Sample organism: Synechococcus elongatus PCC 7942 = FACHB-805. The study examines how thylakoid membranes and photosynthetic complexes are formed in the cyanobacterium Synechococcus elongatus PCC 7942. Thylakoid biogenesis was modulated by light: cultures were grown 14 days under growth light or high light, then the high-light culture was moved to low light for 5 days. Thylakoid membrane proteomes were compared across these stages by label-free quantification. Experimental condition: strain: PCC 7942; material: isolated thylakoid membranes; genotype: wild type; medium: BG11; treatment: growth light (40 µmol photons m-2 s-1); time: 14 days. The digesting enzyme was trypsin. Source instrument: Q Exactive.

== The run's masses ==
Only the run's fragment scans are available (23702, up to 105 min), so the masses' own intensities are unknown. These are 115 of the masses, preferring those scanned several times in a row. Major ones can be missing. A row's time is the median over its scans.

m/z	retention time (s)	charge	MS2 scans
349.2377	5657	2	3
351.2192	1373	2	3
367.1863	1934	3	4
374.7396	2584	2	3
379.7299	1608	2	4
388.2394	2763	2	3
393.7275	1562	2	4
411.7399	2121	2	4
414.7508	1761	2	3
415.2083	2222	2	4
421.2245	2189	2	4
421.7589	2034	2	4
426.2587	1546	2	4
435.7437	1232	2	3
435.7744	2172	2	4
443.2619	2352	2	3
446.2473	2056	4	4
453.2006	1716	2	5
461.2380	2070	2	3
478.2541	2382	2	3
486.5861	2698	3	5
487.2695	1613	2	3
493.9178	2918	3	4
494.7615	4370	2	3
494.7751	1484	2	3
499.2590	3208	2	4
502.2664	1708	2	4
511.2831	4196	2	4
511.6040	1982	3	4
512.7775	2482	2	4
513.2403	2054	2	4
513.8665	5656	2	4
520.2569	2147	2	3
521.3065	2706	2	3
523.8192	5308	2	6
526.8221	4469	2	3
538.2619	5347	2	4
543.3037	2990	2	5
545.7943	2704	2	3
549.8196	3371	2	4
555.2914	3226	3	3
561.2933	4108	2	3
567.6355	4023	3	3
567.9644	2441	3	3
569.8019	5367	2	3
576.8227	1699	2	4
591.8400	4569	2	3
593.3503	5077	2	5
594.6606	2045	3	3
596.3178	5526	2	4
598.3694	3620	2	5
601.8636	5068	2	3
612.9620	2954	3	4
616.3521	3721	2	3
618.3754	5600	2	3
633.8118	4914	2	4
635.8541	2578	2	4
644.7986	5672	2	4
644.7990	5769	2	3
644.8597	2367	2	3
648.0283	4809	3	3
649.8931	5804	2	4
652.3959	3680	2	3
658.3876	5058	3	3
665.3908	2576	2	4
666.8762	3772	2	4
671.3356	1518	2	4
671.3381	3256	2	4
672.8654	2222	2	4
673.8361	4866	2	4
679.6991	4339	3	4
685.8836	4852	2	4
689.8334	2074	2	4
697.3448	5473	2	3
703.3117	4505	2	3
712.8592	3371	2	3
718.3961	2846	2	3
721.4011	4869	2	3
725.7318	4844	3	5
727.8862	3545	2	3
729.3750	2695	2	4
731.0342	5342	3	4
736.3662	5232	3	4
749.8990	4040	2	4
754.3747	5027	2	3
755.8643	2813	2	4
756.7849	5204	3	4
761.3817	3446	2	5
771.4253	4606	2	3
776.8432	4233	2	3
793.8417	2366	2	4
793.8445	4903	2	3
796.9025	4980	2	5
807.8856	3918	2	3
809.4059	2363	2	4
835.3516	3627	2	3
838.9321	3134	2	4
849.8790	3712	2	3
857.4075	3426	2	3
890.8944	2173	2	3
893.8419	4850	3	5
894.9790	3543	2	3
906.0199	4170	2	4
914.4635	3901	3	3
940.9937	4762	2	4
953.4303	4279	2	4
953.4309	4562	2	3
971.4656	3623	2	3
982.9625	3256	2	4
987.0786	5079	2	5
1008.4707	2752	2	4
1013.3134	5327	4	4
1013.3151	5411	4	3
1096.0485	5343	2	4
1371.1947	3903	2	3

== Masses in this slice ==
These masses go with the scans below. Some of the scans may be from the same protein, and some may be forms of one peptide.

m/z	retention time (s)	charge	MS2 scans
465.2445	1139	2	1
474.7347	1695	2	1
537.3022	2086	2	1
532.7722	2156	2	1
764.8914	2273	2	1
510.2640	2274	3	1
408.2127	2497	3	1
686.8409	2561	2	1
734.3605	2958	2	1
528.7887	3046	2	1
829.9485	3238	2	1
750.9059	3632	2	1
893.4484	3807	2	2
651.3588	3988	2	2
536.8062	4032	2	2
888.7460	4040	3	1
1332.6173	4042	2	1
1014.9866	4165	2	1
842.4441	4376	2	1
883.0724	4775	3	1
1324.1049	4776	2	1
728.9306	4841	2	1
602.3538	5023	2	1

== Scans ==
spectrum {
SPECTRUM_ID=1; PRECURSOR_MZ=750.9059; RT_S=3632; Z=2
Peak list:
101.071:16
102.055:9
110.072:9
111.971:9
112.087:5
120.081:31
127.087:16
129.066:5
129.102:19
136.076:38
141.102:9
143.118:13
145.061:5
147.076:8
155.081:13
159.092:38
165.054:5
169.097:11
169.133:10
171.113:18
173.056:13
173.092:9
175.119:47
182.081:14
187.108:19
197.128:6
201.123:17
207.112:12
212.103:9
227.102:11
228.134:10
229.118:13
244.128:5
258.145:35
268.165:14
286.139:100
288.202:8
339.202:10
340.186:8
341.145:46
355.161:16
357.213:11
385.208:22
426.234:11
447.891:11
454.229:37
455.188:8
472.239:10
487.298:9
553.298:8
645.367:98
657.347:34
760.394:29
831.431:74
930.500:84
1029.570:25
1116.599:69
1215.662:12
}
Proposed sequence: DGLVSVVADGTGAALR
Confidence: 99%
From: Peptidoglycan glycosyltransferase (Synpcc7942_0580, Q31QQ7)
Assignments: GA-CO internal at 101.071, imm(R-NH3) at 112.087, GA internal at 129.066, GL-CO internal at 143.118, a2 at 145.061, VS-H2O internal at 169.097, GL internal at 171.113, b2 at 173.056, y1 at 175.119, VS internal at 187.108, a3 at 258.145, b3 at 286.139, y2 at 288.202, a4 at 357.213, b4 at 385.208, b5-H2O at 454.229, b5 at 472.239, y5 at 487.298, b6-H2O at 553.298, y7 at 645.367, y8 at 760.394, y9 at 831.431, y10 at 930.500, y11 at 1029.570, y12 at 1116.599, y13 at 1215.662

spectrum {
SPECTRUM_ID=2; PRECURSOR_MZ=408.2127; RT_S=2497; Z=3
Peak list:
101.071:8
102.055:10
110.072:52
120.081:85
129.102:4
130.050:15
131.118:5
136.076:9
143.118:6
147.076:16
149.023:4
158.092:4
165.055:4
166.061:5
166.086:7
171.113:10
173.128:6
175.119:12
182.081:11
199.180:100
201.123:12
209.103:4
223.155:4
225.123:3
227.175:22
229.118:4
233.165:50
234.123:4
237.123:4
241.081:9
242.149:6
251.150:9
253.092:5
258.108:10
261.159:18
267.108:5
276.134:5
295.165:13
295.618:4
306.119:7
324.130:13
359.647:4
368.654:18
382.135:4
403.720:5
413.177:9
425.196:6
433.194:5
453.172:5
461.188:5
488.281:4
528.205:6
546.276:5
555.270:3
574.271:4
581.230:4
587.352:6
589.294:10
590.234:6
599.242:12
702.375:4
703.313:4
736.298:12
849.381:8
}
Proposed sequence: no peptide assigned

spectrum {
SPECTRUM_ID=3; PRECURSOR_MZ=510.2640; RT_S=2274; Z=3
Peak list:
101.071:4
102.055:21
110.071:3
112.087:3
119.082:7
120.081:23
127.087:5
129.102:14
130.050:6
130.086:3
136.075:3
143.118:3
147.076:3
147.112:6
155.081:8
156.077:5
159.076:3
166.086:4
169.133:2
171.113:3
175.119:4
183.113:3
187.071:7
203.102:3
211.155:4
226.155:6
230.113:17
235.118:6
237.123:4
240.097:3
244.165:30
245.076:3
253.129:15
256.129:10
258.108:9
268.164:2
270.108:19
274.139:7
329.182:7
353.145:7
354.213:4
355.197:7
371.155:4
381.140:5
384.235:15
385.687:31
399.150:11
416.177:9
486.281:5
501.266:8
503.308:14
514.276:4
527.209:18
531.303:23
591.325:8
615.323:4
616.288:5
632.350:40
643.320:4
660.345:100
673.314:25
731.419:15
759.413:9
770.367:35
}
Proposed sequence: RVAGFEVPGDEQPK
Confidence: 99%
From: Phycobilisome rod-core linker polypeptide (Synpcc7942_2030, Q31LK9)
Assignments: imm(Q) at 101.071, imm(E) at 102.055, imm(R-NH3) at 112.087, b2-NH3^2 at 120.081, PG-CO internal at 127.087, y1-H2O at 129.102, y1-NH3 at 130.086, VA-CO internal at 143.118, y1 at 147.112, PG internal at 155.081, VA internal at 171.113, y2-H2O at 226.155, EQ-CO internal at 230.113, EQ-H2O internal at 240.097, y2 at 244.165, DE internal at 245.076, EQ internal at 258.108, PGD internal at 270.108, y3-H2O at 354.213, y3-NH3 at 355.197, b4 at 384.235, y7^2 at 385.687, PGDE internal at 399.150, y4 at 501.266, a5 at 503.308, b5-NH3 at 514.276, PGDEQ internal at 527.209, b5 at 531.303, y5 at 616.288, a6 at 632.350, b6 at 660.345, y6 at 673.314, a7 at 731.419, b7 at 759.413, y7 at 770.367

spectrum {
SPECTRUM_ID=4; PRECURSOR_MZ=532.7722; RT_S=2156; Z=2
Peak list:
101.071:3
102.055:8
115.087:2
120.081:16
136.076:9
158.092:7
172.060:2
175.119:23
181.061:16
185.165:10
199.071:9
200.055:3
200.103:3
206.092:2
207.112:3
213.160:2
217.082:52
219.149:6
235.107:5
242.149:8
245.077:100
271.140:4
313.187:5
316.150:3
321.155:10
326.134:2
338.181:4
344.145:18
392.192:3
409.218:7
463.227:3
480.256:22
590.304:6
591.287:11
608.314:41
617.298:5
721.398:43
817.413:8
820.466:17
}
Proposed sequence: DEVIQAAYR
Confidence: 99%
From: Phycobilisome rod-core linker polypeptide (Synpcc7942_2030, Q31LK9)
Assignments: imm(Q) at 101.071, imm(E) at 102.055, imm(Y) at 136.076, y1-NH3 at 158.092, y1 at 175.119, VI-CO internal at 185.165, QA internal at 200.103, AY-CO internal at 207.112, VI internal at 213.160, a2 at 217.082, AY internal at 235.107, IQ internal at 242.149, b2 at 245.077, QAA internal at 271.140, IQA internal at 313.187, a3 at 316.150, y2-NH3 at 321.155, b3-H2O at 326.134, y2 at 338.181, b3 at 344.145, y3-NH3 at 392.192, y3 at 409.218, y4-NH3 at 463.227, y4 at 480.256, y5-NH3 at 591.287, y5 at 608.314, y6 at 721.398, y7 at 820.466

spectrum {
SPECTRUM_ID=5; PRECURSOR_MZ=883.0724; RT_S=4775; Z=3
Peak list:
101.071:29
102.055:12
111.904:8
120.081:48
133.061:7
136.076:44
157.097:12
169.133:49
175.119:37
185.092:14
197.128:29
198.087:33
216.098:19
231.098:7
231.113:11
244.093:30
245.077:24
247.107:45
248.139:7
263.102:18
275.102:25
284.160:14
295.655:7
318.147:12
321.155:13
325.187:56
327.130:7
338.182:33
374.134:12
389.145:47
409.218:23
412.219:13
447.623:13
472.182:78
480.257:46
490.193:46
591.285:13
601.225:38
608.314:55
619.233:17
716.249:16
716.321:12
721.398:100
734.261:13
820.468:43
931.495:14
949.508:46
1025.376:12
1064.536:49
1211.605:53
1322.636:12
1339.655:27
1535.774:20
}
Compared with scan 4, this peptide measures about 1582.67 Da heavier. Shared peaks include scan 4's y1, y2, y3, y4, y5, y6 and y7.
Proposed sequence: [Gln->pyro-Glu]-QYNTEDQYSPVQFDEVIQAAYR
Confidence: 99%
From: Phycobilisome rod-core linker polypeptide (Synpcc7942_2030, Q31LK9)
Assignments: imm(Q) at 101.071, imm(E) at 102.055, imm(F) at 120.081, imm(Y) at 136.076, SP-CO internal at 157.097, PV-CO internal at 169.133, y1 at 175.119, SP internal at 185.092, PV internal at 197.128, NT-H2O internal at 198.087, NT internal at 216.098, TE internal at 231.098, DQ internal at 244.093, ED internal at 245.077, a2 at 247.107, FD internal at 263.102, b2 at 275.102, SPV internal at 284.160, y2-NH3 at 321.155, PVQ internal at 325.187, y2 at 338.182, b3 at 389.145, y3 at 409.218, SPVQ internal at 412.219, b4-H2O at 472.182, y4 at 480.257, b4 at 490.193, y5-NH3 at 591.285, b5-H2O at 601.225, y5 at 608.314, b5 at 619.233, b6-H2O at 716.249, PVQFDE internal at 716.321, y6 at 721.398, b6 at 734.261, y7 at 820.468, y8-H2O at 931.495, y8 at 949.508, b8 at 1025.376, y9 at 1064.536, y10 at 1211.605, y11-NH3 at 1322.636, y11 at 1339.655, y13 at 1535.774

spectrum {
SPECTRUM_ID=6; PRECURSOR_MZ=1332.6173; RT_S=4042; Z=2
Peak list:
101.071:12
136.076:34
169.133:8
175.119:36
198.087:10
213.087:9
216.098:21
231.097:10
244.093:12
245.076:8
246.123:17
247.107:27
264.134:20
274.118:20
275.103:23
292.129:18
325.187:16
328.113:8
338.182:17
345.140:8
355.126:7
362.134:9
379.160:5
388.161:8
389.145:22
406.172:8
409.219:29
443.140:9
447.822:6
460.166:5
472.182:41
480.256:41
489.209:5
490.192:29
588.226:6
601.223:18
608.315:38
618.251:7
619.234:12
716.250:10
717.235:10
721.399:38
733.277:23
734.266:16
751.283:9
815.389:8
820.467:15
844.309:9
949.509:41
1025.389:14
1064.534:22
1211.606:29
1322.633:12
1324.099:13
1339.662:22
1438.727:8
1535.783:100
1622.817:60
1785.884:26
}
Compared with scan 5, this peptide measures about 17.02 Da heavier. Recurring here: scan 5's y5, y6, y7, y8, y9, y10, y11 and y13. Moved by the same mass: scan 5's b2 to 292.129, b3 to 406.172, b6 to 751.283.
Proposed sequence: QYNTEDQYSPVQFDEVIQAAYR
Confidence: 99%
From: Phycobilisome rod-core linker polypeptide (Synpcc7942_2030, Q31LK9)
Assignments: a1 at 101.071, imm(Y) at 136.076, y1 at 175.119, NT-H2O internal at 198.087, TE-H2O internal at 213.087, NT internal at 216.098, TE internal at 231.097, DQ internal at 244.093, ED internal at 245.076, a2 at 264.134, b2-H2O at 274.118, b2-NH3 at 275.103, b2 at 292.129, PVQ internal at 325.187, y2 at 338.182, NTE internal at 345.140, YNT internal at 379.160, b3-H2O at 388.161, b3-NH3 at 389.145, b3 at 406.172, y3 at 409.219, NTED internal at 460.166, y4 at 480.256, b4-H2O at 489.209, b4-NH3 at 490.192, y5 at 608.315, b5-H2O at 618.251, b5-NH3 at 619.234, y6 at 721.399, b6-H2O at 733.277, b6-NH3 at 734.266, b6 at 751.283, y7 at 820.467, y8 at 949.509, b8-NH3 at 1025.389, y9 at 1064.534, y10 at 1211.606, y11-NH3 at 1322.633, prec-NH3^2 at 1324.099, y11 at 1339.662, y12 at 1438.727, y13 at 1535.783, y14 at 1622.817, y15 at 1785.884

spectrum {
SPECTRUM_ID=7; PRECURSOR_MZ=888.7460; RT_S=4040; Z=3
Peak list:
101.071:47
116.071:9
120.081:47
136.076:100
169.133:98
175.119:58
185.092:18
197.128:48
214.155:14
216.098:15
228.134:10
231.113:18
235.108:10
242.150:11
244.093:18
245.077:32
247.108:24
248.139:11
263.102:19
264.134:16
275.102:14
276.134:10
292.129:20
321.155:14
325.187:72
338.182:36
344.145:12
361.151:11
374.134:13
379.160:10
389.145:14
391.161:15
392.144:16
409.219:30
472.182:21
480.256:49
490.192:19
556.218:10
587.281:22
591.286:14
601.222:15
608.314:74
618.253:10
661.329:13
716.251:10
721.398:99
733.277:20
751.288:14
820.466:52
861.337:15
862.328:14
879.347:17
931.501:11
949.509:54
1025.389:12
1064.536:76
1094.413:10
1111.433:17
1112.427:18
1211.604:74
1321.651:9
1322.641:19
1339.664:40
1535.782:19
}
The same neutral mass as scan 6, at another charge and at about the same time. Shared peaks include that scan's y5, y6, y7, y8, y9, y10, y11 and y13.
Proposed sequence: QYNTEDQYSPVQFDEVIQAAYR
Confidence: 99%
From: Phycobilisome rod-core linker polypeptide (Synpcc7942_2030, Q31LK9)
Assignments: a1 at 101.071, imm(F) at 120.081, imm(Y) at 136.076, PV-CO internal at 169.133, y1 at 175.119, SP internal at 185.092, PV internal at 197.128, IQ-CO internal at 214.155, NT internal at 216.098, VQ internal at 228.134, AY internal at 235.108, IQ internal at 242.150, DQ internal at 244.093, ED internal at 245.077, QF-CO internal at 248.139, FD internal at 263.102, a2 at 264.134, b2-NH3 at 275.102, QF internal at 276.134, b2 at 292.129, y2-NH3 at 321.155, PVQ internal at 325.187, y2 at 338.182, DEV internal at 344.145, YNT-H2O internal at 361.151, FDE-H2O internal at 374.134, YNT internal at 379.160, b3-NH3 at 389.145, QFD internal at 391.161, FDE internal at 392.144, y3 at 409.219, y4 at 480.256, b4-NH3 at 490.192, PVQFD internal at 587.281, y5-NH3 at 591.286, y5 at 608.314, b5-H2O at 618.253, y11-H2O^2 at 661.329, y6 at 721.398, b6-H2O at 733.277, b6 at 751.288, y7 at 820.466, b7-H2O at 861.337, b7-NH3 at 862.328, b7 at 879.347, y8-H2O at 931.501, y8 at 949.509, b8-NH3 at 1025.389, y9 at 1064.536, b9-H2O at 1111.433, b9-H2O M+1 at 1112.427, y10 at 1211.604, y11-H2O at 1321.651, y11-NH3 at 1322.641, y11 at 1339.664, y13 at 1535.782

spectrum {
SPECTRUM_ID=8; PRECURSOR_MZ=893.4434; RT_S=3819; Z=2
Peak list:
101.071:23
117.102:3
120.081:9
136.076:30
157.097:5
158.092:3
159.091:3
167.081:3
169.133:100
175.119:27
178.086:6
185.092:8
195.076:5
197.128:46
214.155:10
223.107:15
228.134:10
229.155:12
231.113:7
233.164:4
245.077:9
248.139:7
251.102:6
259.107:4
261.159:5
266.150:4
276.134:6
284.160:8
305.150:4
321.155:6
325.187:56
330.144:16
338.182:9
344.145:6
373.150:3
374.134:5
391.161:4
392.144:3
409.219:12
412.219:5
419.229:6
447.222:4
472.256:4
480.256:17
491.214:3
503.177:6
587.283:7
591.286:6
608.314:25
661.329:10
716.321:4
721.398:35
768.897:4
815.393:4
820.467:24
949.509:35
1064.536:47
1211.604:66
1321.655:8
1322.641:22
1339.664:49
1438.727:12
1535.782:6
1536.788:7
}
Compared with scan 4, this peptide measures about 721.34 Da heavier. Shared peaks include scan 4's y1, y2, y3, y4, y5, y6 and y7.
Proposed sequence: YSPVQFDEVIQAAYR
Confidence: 99%
From: Phycobilisome rod-core linker polypeptide (Synpcc7942_2030, Q31LK9)
Assignments: imm(Q) at 101.071, imm(F) at 120.081, imm(Y) at 136.076, SP-CO internal at 157.097, y1-NH3 at 158.092, SP-H2O internal at 167.081, PV-CO internal at 169.133, y1 at 175.119, SP internal at 185.092, PV internal at 197.128, a2 at 223.107, VQ internal at 228.134, DE internal at 245.077, QF-CO internal at 248.139, b2 at 251.102, SPV-H2O internal at 266.150, QF internal at 276.134, SPV internal at 284.160, y2-NH3 at 321.155, PVQ internal at 325.187, b3-H2O at 330.144, y2 at 338.182, DEV internal at 344.145, FDE-H2O internal at 374.134, QFD internal at 391.161, FDE internal at 392.144, y3 at 409.219, SPVQ internal at 412.219, a4 at 419.229, b4 at 447.222, PVQF internal at 472.256, y4 at 480.256, FDEV internal at 491.214, PVQFD internal at 587.283, y5-NH3 at 591.286, y5 at 608.314, y11-H2O^2 at 661.329, PVQFDE internal at 716.321, y6 at 721.398, y7 at 820.467, y8 at 949.509, y9 at 1064.536, y10 at 1211.604, y11-H2O at 1321.655, y11-NH3 at 1322.641, y11 at 1339.664, y12 at 1438.727, y13 at 1535.782, y13 M+1 at 1536.788

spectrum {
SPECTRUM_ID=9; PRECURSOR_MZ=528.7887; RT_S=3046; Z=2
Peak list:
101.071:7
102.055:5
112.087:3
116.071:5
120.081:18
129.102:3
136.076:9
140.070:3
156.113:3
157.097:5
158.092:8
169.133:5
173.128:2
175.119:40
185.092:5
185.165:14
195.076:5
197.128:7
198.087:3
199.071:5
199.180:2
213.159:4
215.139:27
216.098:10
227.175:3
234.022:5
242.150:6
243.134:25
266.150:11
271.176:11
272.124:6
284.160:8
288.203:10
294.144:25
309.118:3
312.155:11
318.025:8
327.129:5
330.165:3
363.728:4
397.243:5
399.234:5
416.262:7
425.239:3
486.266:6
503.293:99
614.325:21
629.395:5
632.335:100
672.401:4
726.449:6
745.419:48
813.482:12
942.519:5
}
Proposed sequence: [Gln->pyro-Glu]-QTVLESQLR
Confidence: 99%
From: Phycobilisome rod-core linker polypeptide (Synpcc7942_2030, Q31LK9)
Assignments: imm(Q) at 101.071, imm(E) at 102.055, imm(R-NH3) at 112.087, y1-NH3 at 158.092, y1 at 175.119, a2 at 185.092, VL-CO internal at 185.165, b2-H2O at 195.076, SQ-H2O internal at 198.087, VL internal at 213.159, LE-CO internal at 215.139, SQ internal at 216.098, QL internal at 242.150, LE internal at 243.134, y2-NH3 at 271.176, a3 at 284.160, y2 at 288.203, b3-H2O at 294.144, b3 at 312.155, LES internal at 330.165, a4 at 397.243, y3-NH3 at 399.234, y3 at 416.262, b4 at 425.239, y4-NH3 at 486.266, y4 at 503.293, y5-H2O at 614.325, y5 at 632.335, y6 at 745.419

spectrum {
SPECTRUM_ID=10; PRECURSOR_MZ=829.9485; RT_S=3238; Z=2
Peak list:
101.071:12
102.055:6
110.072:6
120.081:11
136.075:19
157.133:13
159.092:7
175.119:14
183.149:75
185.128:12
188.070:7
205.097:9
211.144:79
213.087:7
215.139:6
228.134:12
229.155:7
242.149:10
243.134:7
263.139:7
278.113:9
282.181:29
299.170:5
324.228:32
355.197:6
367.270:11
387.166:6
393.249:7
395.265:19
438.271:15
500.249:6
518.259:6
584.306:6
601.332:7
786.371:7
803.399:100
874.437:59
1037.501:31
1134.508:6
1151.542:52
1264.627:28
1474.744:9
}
Proposed sequence: ALPLLNYAPTTQNSR
Confidence: 99%
From: Phycobilisome rod-core linker polypeptide (Synpcc7942_2030, Q31LK9)
Assignments: imm(Q) at 101.071, imm(Y) at 136.075, a2 at 157.133, y1 at 175.119, LP-CO internal at 183.149, b2 at 185.128, LP internal at 211.144, LN internal at 228.134, NY internal at 278.113, b3 at 282.181, LPL internal at 324.228, a4 at 367.270, b4 at 395.265, PLLN internal at 438.271, PLLNY internal at 601.332, y7-NH3 at 786.371, y7 at 803.399, y8 at 874.437, y9 at 1037.501, y10-NH3 at 1134.508, y10 at 1151.542, y11 at 1264.627

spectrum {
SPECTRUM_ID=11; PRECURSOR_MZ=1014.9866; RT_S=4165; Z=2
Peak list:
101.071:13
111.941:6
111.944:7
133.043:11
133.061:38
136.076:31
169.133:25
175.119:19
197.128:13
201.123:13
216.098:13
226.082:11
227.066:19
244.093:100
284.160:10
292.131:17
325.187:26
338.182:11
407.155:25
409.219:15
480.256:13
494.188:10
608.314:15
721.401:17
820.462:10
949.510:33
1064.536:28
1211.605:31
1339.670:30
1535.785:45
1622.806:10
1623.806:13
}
Compared with scan 8, this peptide measures about 243.09 Da heavier. Shared peaks include scan 8's y5, y6, y7, y8, y9, y10, y11 and y13. Shifted by that mass: scan 8's b2 to 494.188 (b4 here).
Proposed sequence: DQYSPVQFDEVIQAAYR
Confidence: 99%
From: Phycobilisome rod-core linker polypeptide (Synpcc7942_2030, Q31LK9)
Assignments: imm(Q) at 101.071, imm(Y) at 136.076, PV-CO internal at 169.133, y1 at 175.119, PV internal at 197.128, a2 at 216.098, b2-H2O at 226.082, b2-NH3 at 227.066, b2 at 244.093, SPV internal at 284.160, QY internal at 292.131, PVQ internal at 325.187, y2 at 338.182, b3 at 407.155, y3 at 409.219, y4 at 480.256, b4 at 494.188, y5 at 608.314, y6 at 721.401, y7 at 820.462, y8 at 949.510, y9 at 1064.536, y10 at 1211.605, y11 at 1339.670, y13 at 1535.785, y14 at 1622.806, y14 M+1 at 1623.806

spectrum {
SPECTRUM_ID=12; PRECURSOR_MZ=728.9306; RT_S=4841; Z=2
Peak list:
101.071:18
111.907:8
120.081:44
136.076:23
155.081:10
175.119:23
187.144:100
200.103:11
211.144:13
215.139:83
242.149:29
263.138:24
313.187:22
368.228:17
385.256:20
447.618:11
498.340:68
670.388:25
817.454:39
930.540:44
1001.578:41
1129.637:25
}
Proposed sequence: TLIQALFGDLPIR
Confidence: 99%
From: Phenylalanine--tRNA ligase alpha subunit (pheS, Q31LH5)
Assignments: imm(Q) at 101.071, imm(F) at 120.081, y1 at 175.119, a2 at 187.144, QA internal at 200.103, LP internal at 211.144, b2 at 215.139, IQ internal at 242.149, IQA internal at 313.187, y3-NH3 at 368.228, y3 at 385.256, y4 at 498.340, y6 at 670.388, y7 at 817.454, y8 at 930.540, y9 at 1001.578, y10 at 1129.637

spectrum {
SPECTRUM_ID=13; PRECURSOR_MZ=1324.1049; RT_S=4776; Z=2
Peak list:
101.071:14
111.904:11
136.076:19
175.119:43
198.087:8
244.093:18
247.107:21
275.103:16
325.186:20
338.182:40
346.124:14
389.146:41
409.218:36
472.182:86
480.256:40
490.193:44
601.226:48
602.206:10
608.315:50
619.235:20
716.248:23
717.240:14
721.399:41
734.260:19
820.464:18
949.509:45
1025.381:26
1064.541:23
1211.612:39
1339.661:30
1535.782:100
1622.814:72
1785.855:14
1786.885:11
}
Same neutral mass as scan 5, at another charge and at about the same time. Recurring here: scan 5's y5, y6, y7, y8, y9, y10, y11 and y13.
Proposed sequence: [Gln->pyro-Glu]-QYNTEDQYSPVQFDEVIQAAYR
Confidence: 99%
From: Phycobilisome rod-core linker polypeptide (Synpcc7942_2030, Q31LK9)
Assignments: imm(Q) at 101.071, imm(Y) at 136.076, y1 at 175.119, DQ internal at 244.093, a2 at 247.107, b2 at 275.103, PVQ internal at 325.186, y2 at 338.182, TED internal at 346.124, b3 at 389.146, y3 at 409.218, b4-H2O at 472.182, y4 at 480.256, b4 at 490.193, b5-H2O at 601.226, b5-NH3 at 602.206, y5 at 608.315, b5 at 619.235, b6-H2O at 716.248, b6-NH3 at 717.240, y6 at 721.399, b6 at 734.260, y7 at 820.464, y8 at 949.509, b8 at 1025.381, y9 at 1064.541, y10 at 1211.612, y11 at 1339.661, y13 at 1535.782, y14 at 1622.814

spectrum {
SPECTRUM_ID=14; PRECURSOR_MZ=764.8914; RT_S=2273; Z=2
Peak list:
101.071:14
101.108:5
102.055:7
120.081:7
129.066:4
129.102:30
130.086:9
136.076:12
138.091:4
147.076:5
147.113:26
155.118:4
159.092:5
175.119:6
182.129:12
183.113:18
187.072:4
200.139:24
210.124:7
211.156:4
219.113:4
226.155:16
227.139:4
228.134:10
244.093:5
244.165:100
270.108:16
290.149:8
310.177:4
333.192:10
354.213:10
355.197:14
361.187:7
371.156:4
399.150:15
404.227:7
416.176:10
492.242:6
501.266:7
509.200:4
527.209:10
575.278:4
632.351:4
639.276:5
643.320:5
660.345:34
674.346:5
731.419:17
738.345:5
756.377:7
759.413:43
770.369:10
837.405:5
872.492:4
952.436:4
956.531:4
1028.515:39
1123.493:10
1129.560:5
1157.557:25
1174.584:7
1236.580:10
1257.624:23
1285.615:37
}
Same neutral mass as scan 3, at another charge and at about the same time. Shared peaks include that scan's b6, b7, y1, y2, y4 and y7.
Proposed sequence: RVAGFEVPGDEQPK
Confidence: 90%
From: Phycobilisome rod-core linker polypeptide (Synpcc7942_2030, Q31LK9)
Assignments: imm(Q) at 101.071, imm(K) at 101.108, imm(E) at 102.055, imm(F) at 120.081, AG internal at 129.066, y1-H2O at 129.102, y1-NH3 at 130.086, y1 at 147.113, y2-H2O at 226.155, y2-NH3 at 227.139, VAG internal at 228.134, y2 at 244.165, PGD internal at 270.108, y3-H2O at 354.213, y3-NH3 at 355.197, PGDE internal at 399.150, y4 at 501.266, PGDEQ internal at 527.209, a6 at 632.351, b6 at 660.345, a7 at 731.419, prec-NH3^2 at 756.377, b7 at 759.413, y7 at 770.369, b10 at 1028.515, a11 at 1129.560, b11 at 1157.557, a12 at 1257.624, b12 at 1285.615

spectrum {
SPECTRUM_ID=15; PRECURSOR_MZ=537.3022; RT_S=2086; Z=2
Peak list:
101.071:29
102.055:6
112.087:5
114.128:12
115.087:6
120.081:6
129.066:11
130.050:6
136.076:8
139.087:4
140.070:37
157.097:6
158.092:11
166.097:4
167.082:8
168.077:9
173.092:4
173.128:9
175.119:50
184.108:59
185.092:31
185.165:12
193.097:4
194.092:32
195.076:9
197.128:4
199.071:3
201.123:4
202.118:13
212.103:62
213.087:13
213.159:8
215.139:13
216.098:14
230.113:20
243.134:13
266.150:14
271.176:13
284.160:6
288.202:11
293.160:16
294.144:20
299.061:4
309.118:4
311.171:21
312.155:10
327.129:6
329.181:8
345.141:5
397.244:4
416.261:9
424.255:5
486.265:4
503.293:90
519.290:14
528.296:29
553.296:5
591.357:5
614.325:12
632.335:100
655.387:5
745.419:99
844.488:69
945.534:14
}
Compared with scan 9, the neutral mass is about 17.03 Da heavier. Shared peaks include that scan's y1, y2, y3, y4, y5 and y6. Moved by the same mass: that scan's b3 to 329.181.
Proposed sequence: QTVLESQLR
Confidence: 99%
From: Phycobilisome rod-core linker polypeptide (Synpcc7942_2030, Q31LK9)
Assignments: a1 at 101.071, imm(E) at 102.055, imm(R-NH3) at 112.087, y1-NH3 at 158.092, TV-CO internal at 173.128, y1 at 175.119, VL-CO internal at 185.165, TV internal at 201.123, a2 at 202.118, b2-H2O at 212.103, b2-NH3 at 213.087, VL internal at 213.159, LE-CO internal at 215.139, SQ internal at 216.098, b2 at 230.113, LE internal at 243.134, y2-NH3 at 271.176, y2 at 288.202, b3-H2O at 311.171, b3-NH3 at 312.155, ESQ-H2O internal at 327.129, b3 at 329.181, ESQ internal at 345.141, y3 at 416.261, b4-H2O at 424.255, y4-NH3 at 486.265, y4 at 503.293, prec-H2O^2 at 528.296, b5-H2O at 553.296, y5-H2O at 614.325, y5 at 632.335, y6 at 745.419, y7 at 844.488, y8 at 945.534

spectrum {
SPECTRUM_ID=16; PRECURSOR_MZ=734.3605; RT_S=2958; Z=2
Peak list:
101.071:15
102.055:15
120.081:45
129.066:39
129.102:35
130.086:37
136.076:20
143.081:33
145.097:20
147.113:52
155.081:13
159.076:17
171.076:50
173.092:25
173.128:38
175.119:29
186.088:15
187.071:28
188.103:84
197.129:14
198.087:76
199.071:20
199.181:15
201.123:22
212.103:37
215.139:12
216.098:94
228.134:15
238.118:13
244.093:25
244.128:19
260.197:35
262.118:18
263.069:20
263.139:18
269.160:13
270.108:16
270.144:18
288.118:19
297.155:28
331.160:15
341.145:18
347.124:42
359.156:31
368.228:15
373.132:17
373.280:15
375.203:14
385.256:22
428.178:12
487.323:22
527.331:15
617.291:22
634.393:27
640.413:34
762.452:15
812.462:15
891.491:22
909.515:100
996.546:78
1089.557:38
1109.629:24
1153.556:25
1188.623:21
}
Proposed sequence: NTVDM[Oxidation]EQFNLLK
Confidence: 99%
From: NAD(P)H-quinone oxidoreductase subunit 4L (ndhE, Q31NJ3)
Assignments: imm(Q) at 101.071, imm(E) at 102.055, imm(F) at 120.081, y1-H2O at 129.102, y1-NH3 at 130.086, y1 at 147.113, a2 at 188.103, b2-H2O at 198.087, b2-NH3 at 199.071, b2 at 216.098, y2 at 260.197, b3-H2O at 297.155, y3 at 373.280, FNL internal at 375.203, y4 at 487.323, y5 at 634.393, y6 at 762.452, y7 at 891.491, y9-CH4SO at 1089.557, y9 at 1153.556, y10-CH4SO at 1188.623

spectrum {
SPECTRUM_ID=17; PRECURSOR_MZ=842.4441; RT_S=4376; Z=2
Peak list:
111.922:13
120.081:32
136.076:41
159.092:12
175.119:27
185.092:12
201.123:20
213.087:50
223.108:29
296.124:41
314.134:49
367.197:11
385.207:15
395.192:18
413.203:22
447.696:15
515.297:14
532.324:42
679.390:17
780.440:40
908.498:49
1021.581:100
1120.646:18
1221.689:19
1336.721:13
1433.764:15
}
Proposed sequence: YSPDTVLQTFPFLR
Confidence: 99%
From: Peptidoglycan glycosyltransferase (Synpcc7942_0580, Q31QQ7)
Assignments: imm(F) at 120.081, imm(Y) at 136.076, y1 at 175.119, SP internal at 185.092, TV internal at 201.123, PD internal at 213.087, a2 at 223.108, PDT-H2O internal at 296.124, PDT internal at 314.134, PDTV internal at 413.203, y4-NH3 at 515.297, y4 at 532.324, y5 at 679.390, y6 at 780.440, y7 at 908.498, y8 at 1021.581, y9 at 1120.646, y10 at 1221.689, y11 at 1336.721, y12 at 1433.764

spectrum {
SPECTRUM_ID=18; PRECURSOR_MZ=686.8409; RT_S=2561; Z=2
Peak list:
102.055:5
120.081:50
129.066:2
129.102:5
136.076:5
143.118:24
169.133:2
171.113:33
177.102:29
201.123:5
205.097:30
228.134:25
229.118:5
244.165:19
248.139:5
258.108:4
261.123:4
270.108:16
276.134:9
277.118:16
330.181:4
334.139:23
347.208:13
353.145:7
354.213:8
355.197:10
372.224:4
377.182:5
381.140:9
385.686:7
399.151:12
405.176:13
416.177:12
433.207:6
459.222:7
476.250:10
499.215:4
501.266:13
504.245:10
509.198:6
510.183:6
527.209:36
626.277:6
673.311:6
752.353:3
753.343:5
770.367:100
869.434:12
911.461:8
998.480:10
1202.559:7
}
Relative to scan 14, the neutral mass is about 156.10 Da lighter. Recurring here: that scan's y2, y4 and y7. Moved by the same mass: scan 14's b6 to 504.245 (b5 here).
Proposed sequence: VAGFEVPGDEQPK
Confidence: 99%
From: Phycobilisome rod-core linker polypeptide (Synpcc7942_2030, Q31LK9)
Assignments: imm(E) at 102.055, imm(F) at 120.081, AG internal at 129.066, y1-H2O at 129.102, a2 at 143.118, b2 at 171.113, GF-CO internal at 177.102, EV-CO internal at 201.123, GF internal at 205.097, b3 at 228.134, EV internal at 229.118, y2 at 244.165, EQ internal at 258.108, PGD internal at 270.108, AGF internal at 276.134, FE internal at 277.118, GFE internal at 334.139, y3-H2O at 354.213, y3-NH3 at 355.197, y3 at 372.224, y7^2 at 385.686, PGDE internal at 399.151, AGFE internal at 405.176, GFEV internal at 433.207, a5 at 476.250, y4 at 501.266, b5 at 504.245, PGDEQ internal at 527.209, y6 at 673.311, y7-H2O at 752.353, y7-NH3 at 753.343, y7 at 770.367, y8 at 869.434, y9 at 998.480, y11 at 1202.559

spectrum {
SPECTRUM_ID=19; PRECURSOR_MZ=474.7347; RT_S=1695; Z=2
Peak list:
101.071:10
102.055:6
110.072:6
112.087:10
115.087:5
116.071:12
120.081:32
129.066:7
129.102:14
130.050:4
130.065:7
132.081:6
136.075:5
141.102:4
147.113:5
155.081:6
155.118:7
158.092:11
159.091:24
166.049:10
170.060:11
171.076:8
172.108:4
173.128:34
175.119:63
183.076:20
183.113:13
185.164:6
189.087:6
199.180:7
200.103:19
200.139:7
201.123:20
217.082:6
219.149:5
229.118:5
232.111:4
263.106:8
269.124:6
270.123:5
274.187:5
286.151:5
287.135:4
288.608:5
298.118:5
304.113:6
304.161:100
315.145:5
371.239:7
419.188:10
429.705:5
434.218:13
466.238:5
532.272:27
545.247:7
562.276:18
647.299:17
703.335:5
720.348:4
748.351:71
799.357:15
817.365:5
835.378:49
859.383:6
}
Proposed sequence: ISTDLDER
Confidence: 99%
From: Phenylalanine--tRNA ligase alpha subunit (pheS, Q31LH5)
Assignments: imm(E) at 102.055, imm(R-NH3) at 112.087, y1-NH3 at 158.092, ST-H2O internal at 171.076, a2 at 173.128, y1 at 175.119, b2-H2O at 183.113, ST internal at 189.087, b2 at 201.123, TD internal at 217.082, DL internal at 229.118, y2-H2O at 286.151, y2-NH3 at 287.135, STD internal at 304.113, y2 at 304.161, y5-H2O^2 at 315.145, y3 at 419.188, y4 at 532.272, y5 at 647.299, y6 at 748.351, y7-H2O at 817.365, y7 at 835.378

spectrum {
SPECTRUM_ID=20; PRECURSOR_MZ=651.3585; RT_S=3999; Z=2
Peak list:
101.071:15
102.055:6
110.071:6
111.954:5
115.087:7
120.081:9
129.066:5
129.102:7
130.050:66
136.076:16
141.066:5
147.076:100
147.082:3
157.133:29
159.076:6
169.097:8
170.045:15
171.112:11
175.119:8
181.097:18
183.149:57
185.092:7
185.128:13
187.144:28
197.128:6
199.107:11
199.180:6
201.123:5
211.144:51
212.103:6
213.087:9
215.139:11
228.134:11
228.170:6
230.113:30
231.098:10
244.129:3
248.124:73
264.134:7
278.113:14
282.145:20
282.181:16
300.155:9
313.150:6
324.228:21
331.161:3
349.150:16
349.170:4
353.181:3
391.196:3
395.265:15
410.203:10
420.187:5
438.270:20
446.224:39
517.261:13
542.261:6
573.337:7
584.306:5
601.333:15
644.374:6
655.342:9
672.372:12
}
Against scan 10, this peptide measures about 357.18 Da lighter. Recurring here: that scan's b2, b3 and b4. Shifted by that mass: scan 10's y7 to 446.224 (y4 here), y8 to 517.261 (y5 here).
Proposed sequence: ALPLLNYAPTTQ
Confidence: 99%
From: Phycobilisome rod-core linker polypeptide (Synpcc7942_2030, Q31LK9)
Assignments: imm(Q) at 101.071, y1-H2O at 129.066, y1-NH3 at 130.050, imm(Y) at 136.076, y1 at 147.076, a2 at 157.133, AP internal at 169.097, PT-CO internal at 171.112, PT-H2O internal at 181.097, LP-CO internal at 183.149, b2 at 185.128, PT internal at 199.107, LP internal at 211.144, LN internal at 228.134, y2-H2O at 230.113, y2-NH3 at 231.098, y2 at 248.124, NY internal at 278.113, PTT-H2O internal at 282.145, b3 at 282.181, PTT internal at 300.155, LPL internal at 324.228, y3-H2O at 331.161, NYA internal at 349.150, y3 at 349.170, LNY internal at 391.196, b4 at 395.265, PLLN internal at 438.270, y4 at 446.224, y5 at 517.261, PLLNY internal at 601.333, PLLNYA internal at 672.372

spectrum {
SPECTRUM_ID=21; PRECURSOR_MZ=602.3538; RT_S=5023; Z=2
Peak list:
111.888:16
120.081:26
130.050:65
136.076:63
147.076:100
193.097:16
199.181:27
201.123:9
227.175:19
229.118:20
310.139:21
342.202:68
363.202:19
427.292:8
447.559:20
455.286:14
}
Proposed sequence: ILDILVGLGYQ
Confidence: 99%
From: Phenylalanine--tRNA ligase alpha subunit (pheS, Q31LH5)
Assignments: y1-NH3 at 130.050, imm(Y) at 136.076, y1 at 147.076, a2 at 199.181, LD-CO internal at 201.123, b2 at 227.175, LD internal at 229.118, y2 at 310.139, b3 at 342.202, a4 at 427.292, b4 at 455.286

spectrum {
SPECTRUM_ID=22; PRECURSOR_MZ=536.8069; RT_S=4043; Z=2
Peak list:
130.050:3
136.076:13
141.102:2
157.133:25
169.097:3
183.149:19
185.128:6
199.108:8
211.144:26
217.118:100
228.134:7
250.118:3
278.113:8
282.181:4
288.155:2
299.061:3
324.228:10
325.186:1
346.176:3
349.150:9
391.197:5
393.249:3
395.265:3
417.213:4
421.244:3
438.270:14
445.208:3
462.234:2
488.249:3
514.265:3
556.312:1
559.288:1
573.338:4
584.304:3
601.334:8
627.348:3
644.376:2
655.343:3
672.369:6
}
Compared with scan 20, the neutral mass is about 229.10 Da lighter. Recurring here: that scan's b2, b3 and b4. Moved by the same mass: scan 20's y4 to 217.118 (y2 here), y5 to 288.155 (y3 here).
Proposed sequence: ALPLLNYAPT
Confidence: 99%
From: Phycobilisome rod-core linker polypeptide (Synpcc7942_2030, Q31LK9)
Assignments: imm(Y) at 136.076, AP-CO internal at 141.102, a2 at 157.133, AP internal at 169.097, LP-CO internal at 183.149, b2 at 185.128, y2-H2O at 199.108, LP internal at 211.144, y2 at 217.118, LN internal at 228.134, NY-CO internal at 250.118, NY internal at 278.113, b3 at 282.181, y3 at 288.155, LPL internal at 324.228, NYA internal at 349.150, LNY internal at 391.197, b4 at 395.265, PLLN internal at 438.270, LNYA internal at 462.234, PLLNY internal at 601.334, PLLNYA internal at 672.369

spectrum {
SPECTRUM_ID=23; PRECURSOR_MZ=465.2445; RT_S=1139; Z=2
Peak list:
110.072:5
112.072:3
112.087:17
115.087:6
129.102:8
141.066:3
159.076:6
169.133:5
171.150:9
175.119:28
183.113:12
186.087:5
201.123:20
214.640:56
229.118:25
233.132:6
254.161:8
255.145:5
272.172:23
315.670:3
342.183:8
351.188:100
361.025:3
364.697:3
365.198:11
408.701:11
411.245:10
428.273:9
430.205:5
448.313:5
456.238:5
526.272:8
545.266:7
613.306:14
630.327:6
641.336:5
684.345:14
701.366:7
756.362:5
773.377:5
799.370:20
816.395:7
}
Proposed sequence: LDASDRPR
Confidence: 99%
From: Phenylalanine--tRNA ligase alpha subunit (pheS, Q31LH5)
Assignments: imm(R-NH3) at 112.087, AS-H2O internal at 141.066, AS internal at 159.076, y1 at 175.119, a2 at 201.123, b2 at 229.118, y2-H2O at 254.161, y2-NH3 at 255.145, y2 at 272.172, y5^2 at 315.670, y6-H2O^2 at 342.183, y6^2 at 351.188, y7^2 at 408.701, y3-NH3 at 411.245, y3 at 428.273, ASDR internal at 430.205, prec-H2O^2 at 456.238, y4-NH3 at 526.272, y5-NH3 at 613.306, y5 at 630.327, y6-NH3 at 684.345, y6 at 701.366, y7-NH3 at 799.370, y7 at 816.395

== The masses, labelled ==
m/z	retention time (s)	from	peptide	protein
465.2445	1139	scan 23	LDASDRPR	pheS
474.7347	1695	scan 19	ISTDLDER	pheS
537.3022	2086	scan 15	QTVLESQLR	Phycobilisome rod-core linker polypeptide (Q31LK9)
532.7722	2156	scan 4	DEVIQAAYR	Phycobilisome rod-core linker polypeptide (Q31LK9)
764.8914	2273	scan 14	RVAGFEVPGDEQPK	Phycobilisome rod-core linker polypeptide (Q31LK9)
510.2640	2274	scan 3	RVAGFEVPGDEQPK	Phycobilisome rod-core linker polypeptide (Q31LK9)
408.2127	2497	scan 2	not assigned	-
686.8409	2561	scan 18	VAGFEVPGDEQPK	Phycobilisome rod-core linker polypeptide (Q31LK9)
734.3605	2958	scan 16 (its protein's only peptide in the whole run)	NTVDM[Oxidation]EQFNLLK	ndhE (rests on one peptide)
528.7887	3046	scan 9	[Gln->pyro-Glu]-QTVLESQLR	Phycobilisome rod-core linker polypeptide (Q31LK9)
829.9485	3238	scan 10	ALPLLNYAPTTQNSR	Phycobilisome rod-core linker polypeptide (Q31LK9)
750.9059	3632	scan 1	DGLVSVVADGTGAALR	Peptidoglycan glycosyltransferase (Q31QQ7)
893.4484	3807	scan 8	YSPVQFDEVIQAAYR	Phycobilisome rod-core linker polypeptide (Q31LK9)
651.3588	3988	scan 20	ALPLLNYAPTTQ	Phycobilisome rod-core linker polypeptide (Q31LK9)
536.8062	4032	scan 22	ALPLLNYAPT	Phycobilisome rod-core linker polypeptide (Q31LK9)
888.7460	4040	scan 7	QYNTEDQYSPVQFDEVIQAAYR	Phycobilisome rod-core linker polypeptide (Q31LK9)
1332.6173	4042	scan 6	QYNTEDQYSPVQFDEVIQAAYR	Phycobilisome rod-core linker polypeptide (Q31LK9)
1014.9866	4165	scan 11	DQYSPVQFDEVIQAAYR	Phycobilisome rod-core linker polypeptide (Q31LK9)
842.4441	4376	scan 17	YSPDTVLQTFPFLR	Peptidoglycan glycosyltransferase (Q31QQ7)
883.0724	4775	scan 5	[Gln->pyro-Glu]-QYNTEDQYSPVQFDEVIQAAYR	Phycobilisome rod-core linker polypeptide (Q31LK9)
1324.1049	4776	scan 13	[Gln->pyro-Glu]-QYNTEDQYSPVQFDEVIQAAYR	Phycobilisome rod-core linker polypeptide (Q31LK9)
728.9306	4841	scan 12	TLIQALFGDLPIR	pheS
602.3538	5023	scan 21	ILDILVGLGYQ	pheS

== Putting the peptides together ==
- Scans 1 and 17: 2 peptides of Peptidoglycan glycosyltransferase (Synpcc7942_0580, Q31QQ7). These scans cover residues 342-355 and 504-519 of its 605 residues.
- Scans 3, 4, 5, 6, 7, 8, 9, 10, 11, 13, 14, 15, 18, 20 and 22: 10 peptides of Phycobilisome rod-core linker polypeptide (Synpcc7942_2030, Q31LK9). These scans cover residues 2-51 and 63-71 of its 250 residues.
- Scans 12, 19, 21 and 23: 4 peptides of Phenylalanine--tRNA ligase alpha subunit (pheS, Q31LH5). These scans cover residues 56-63, 75-82, 124-134 and 238-250 of its 333 residues.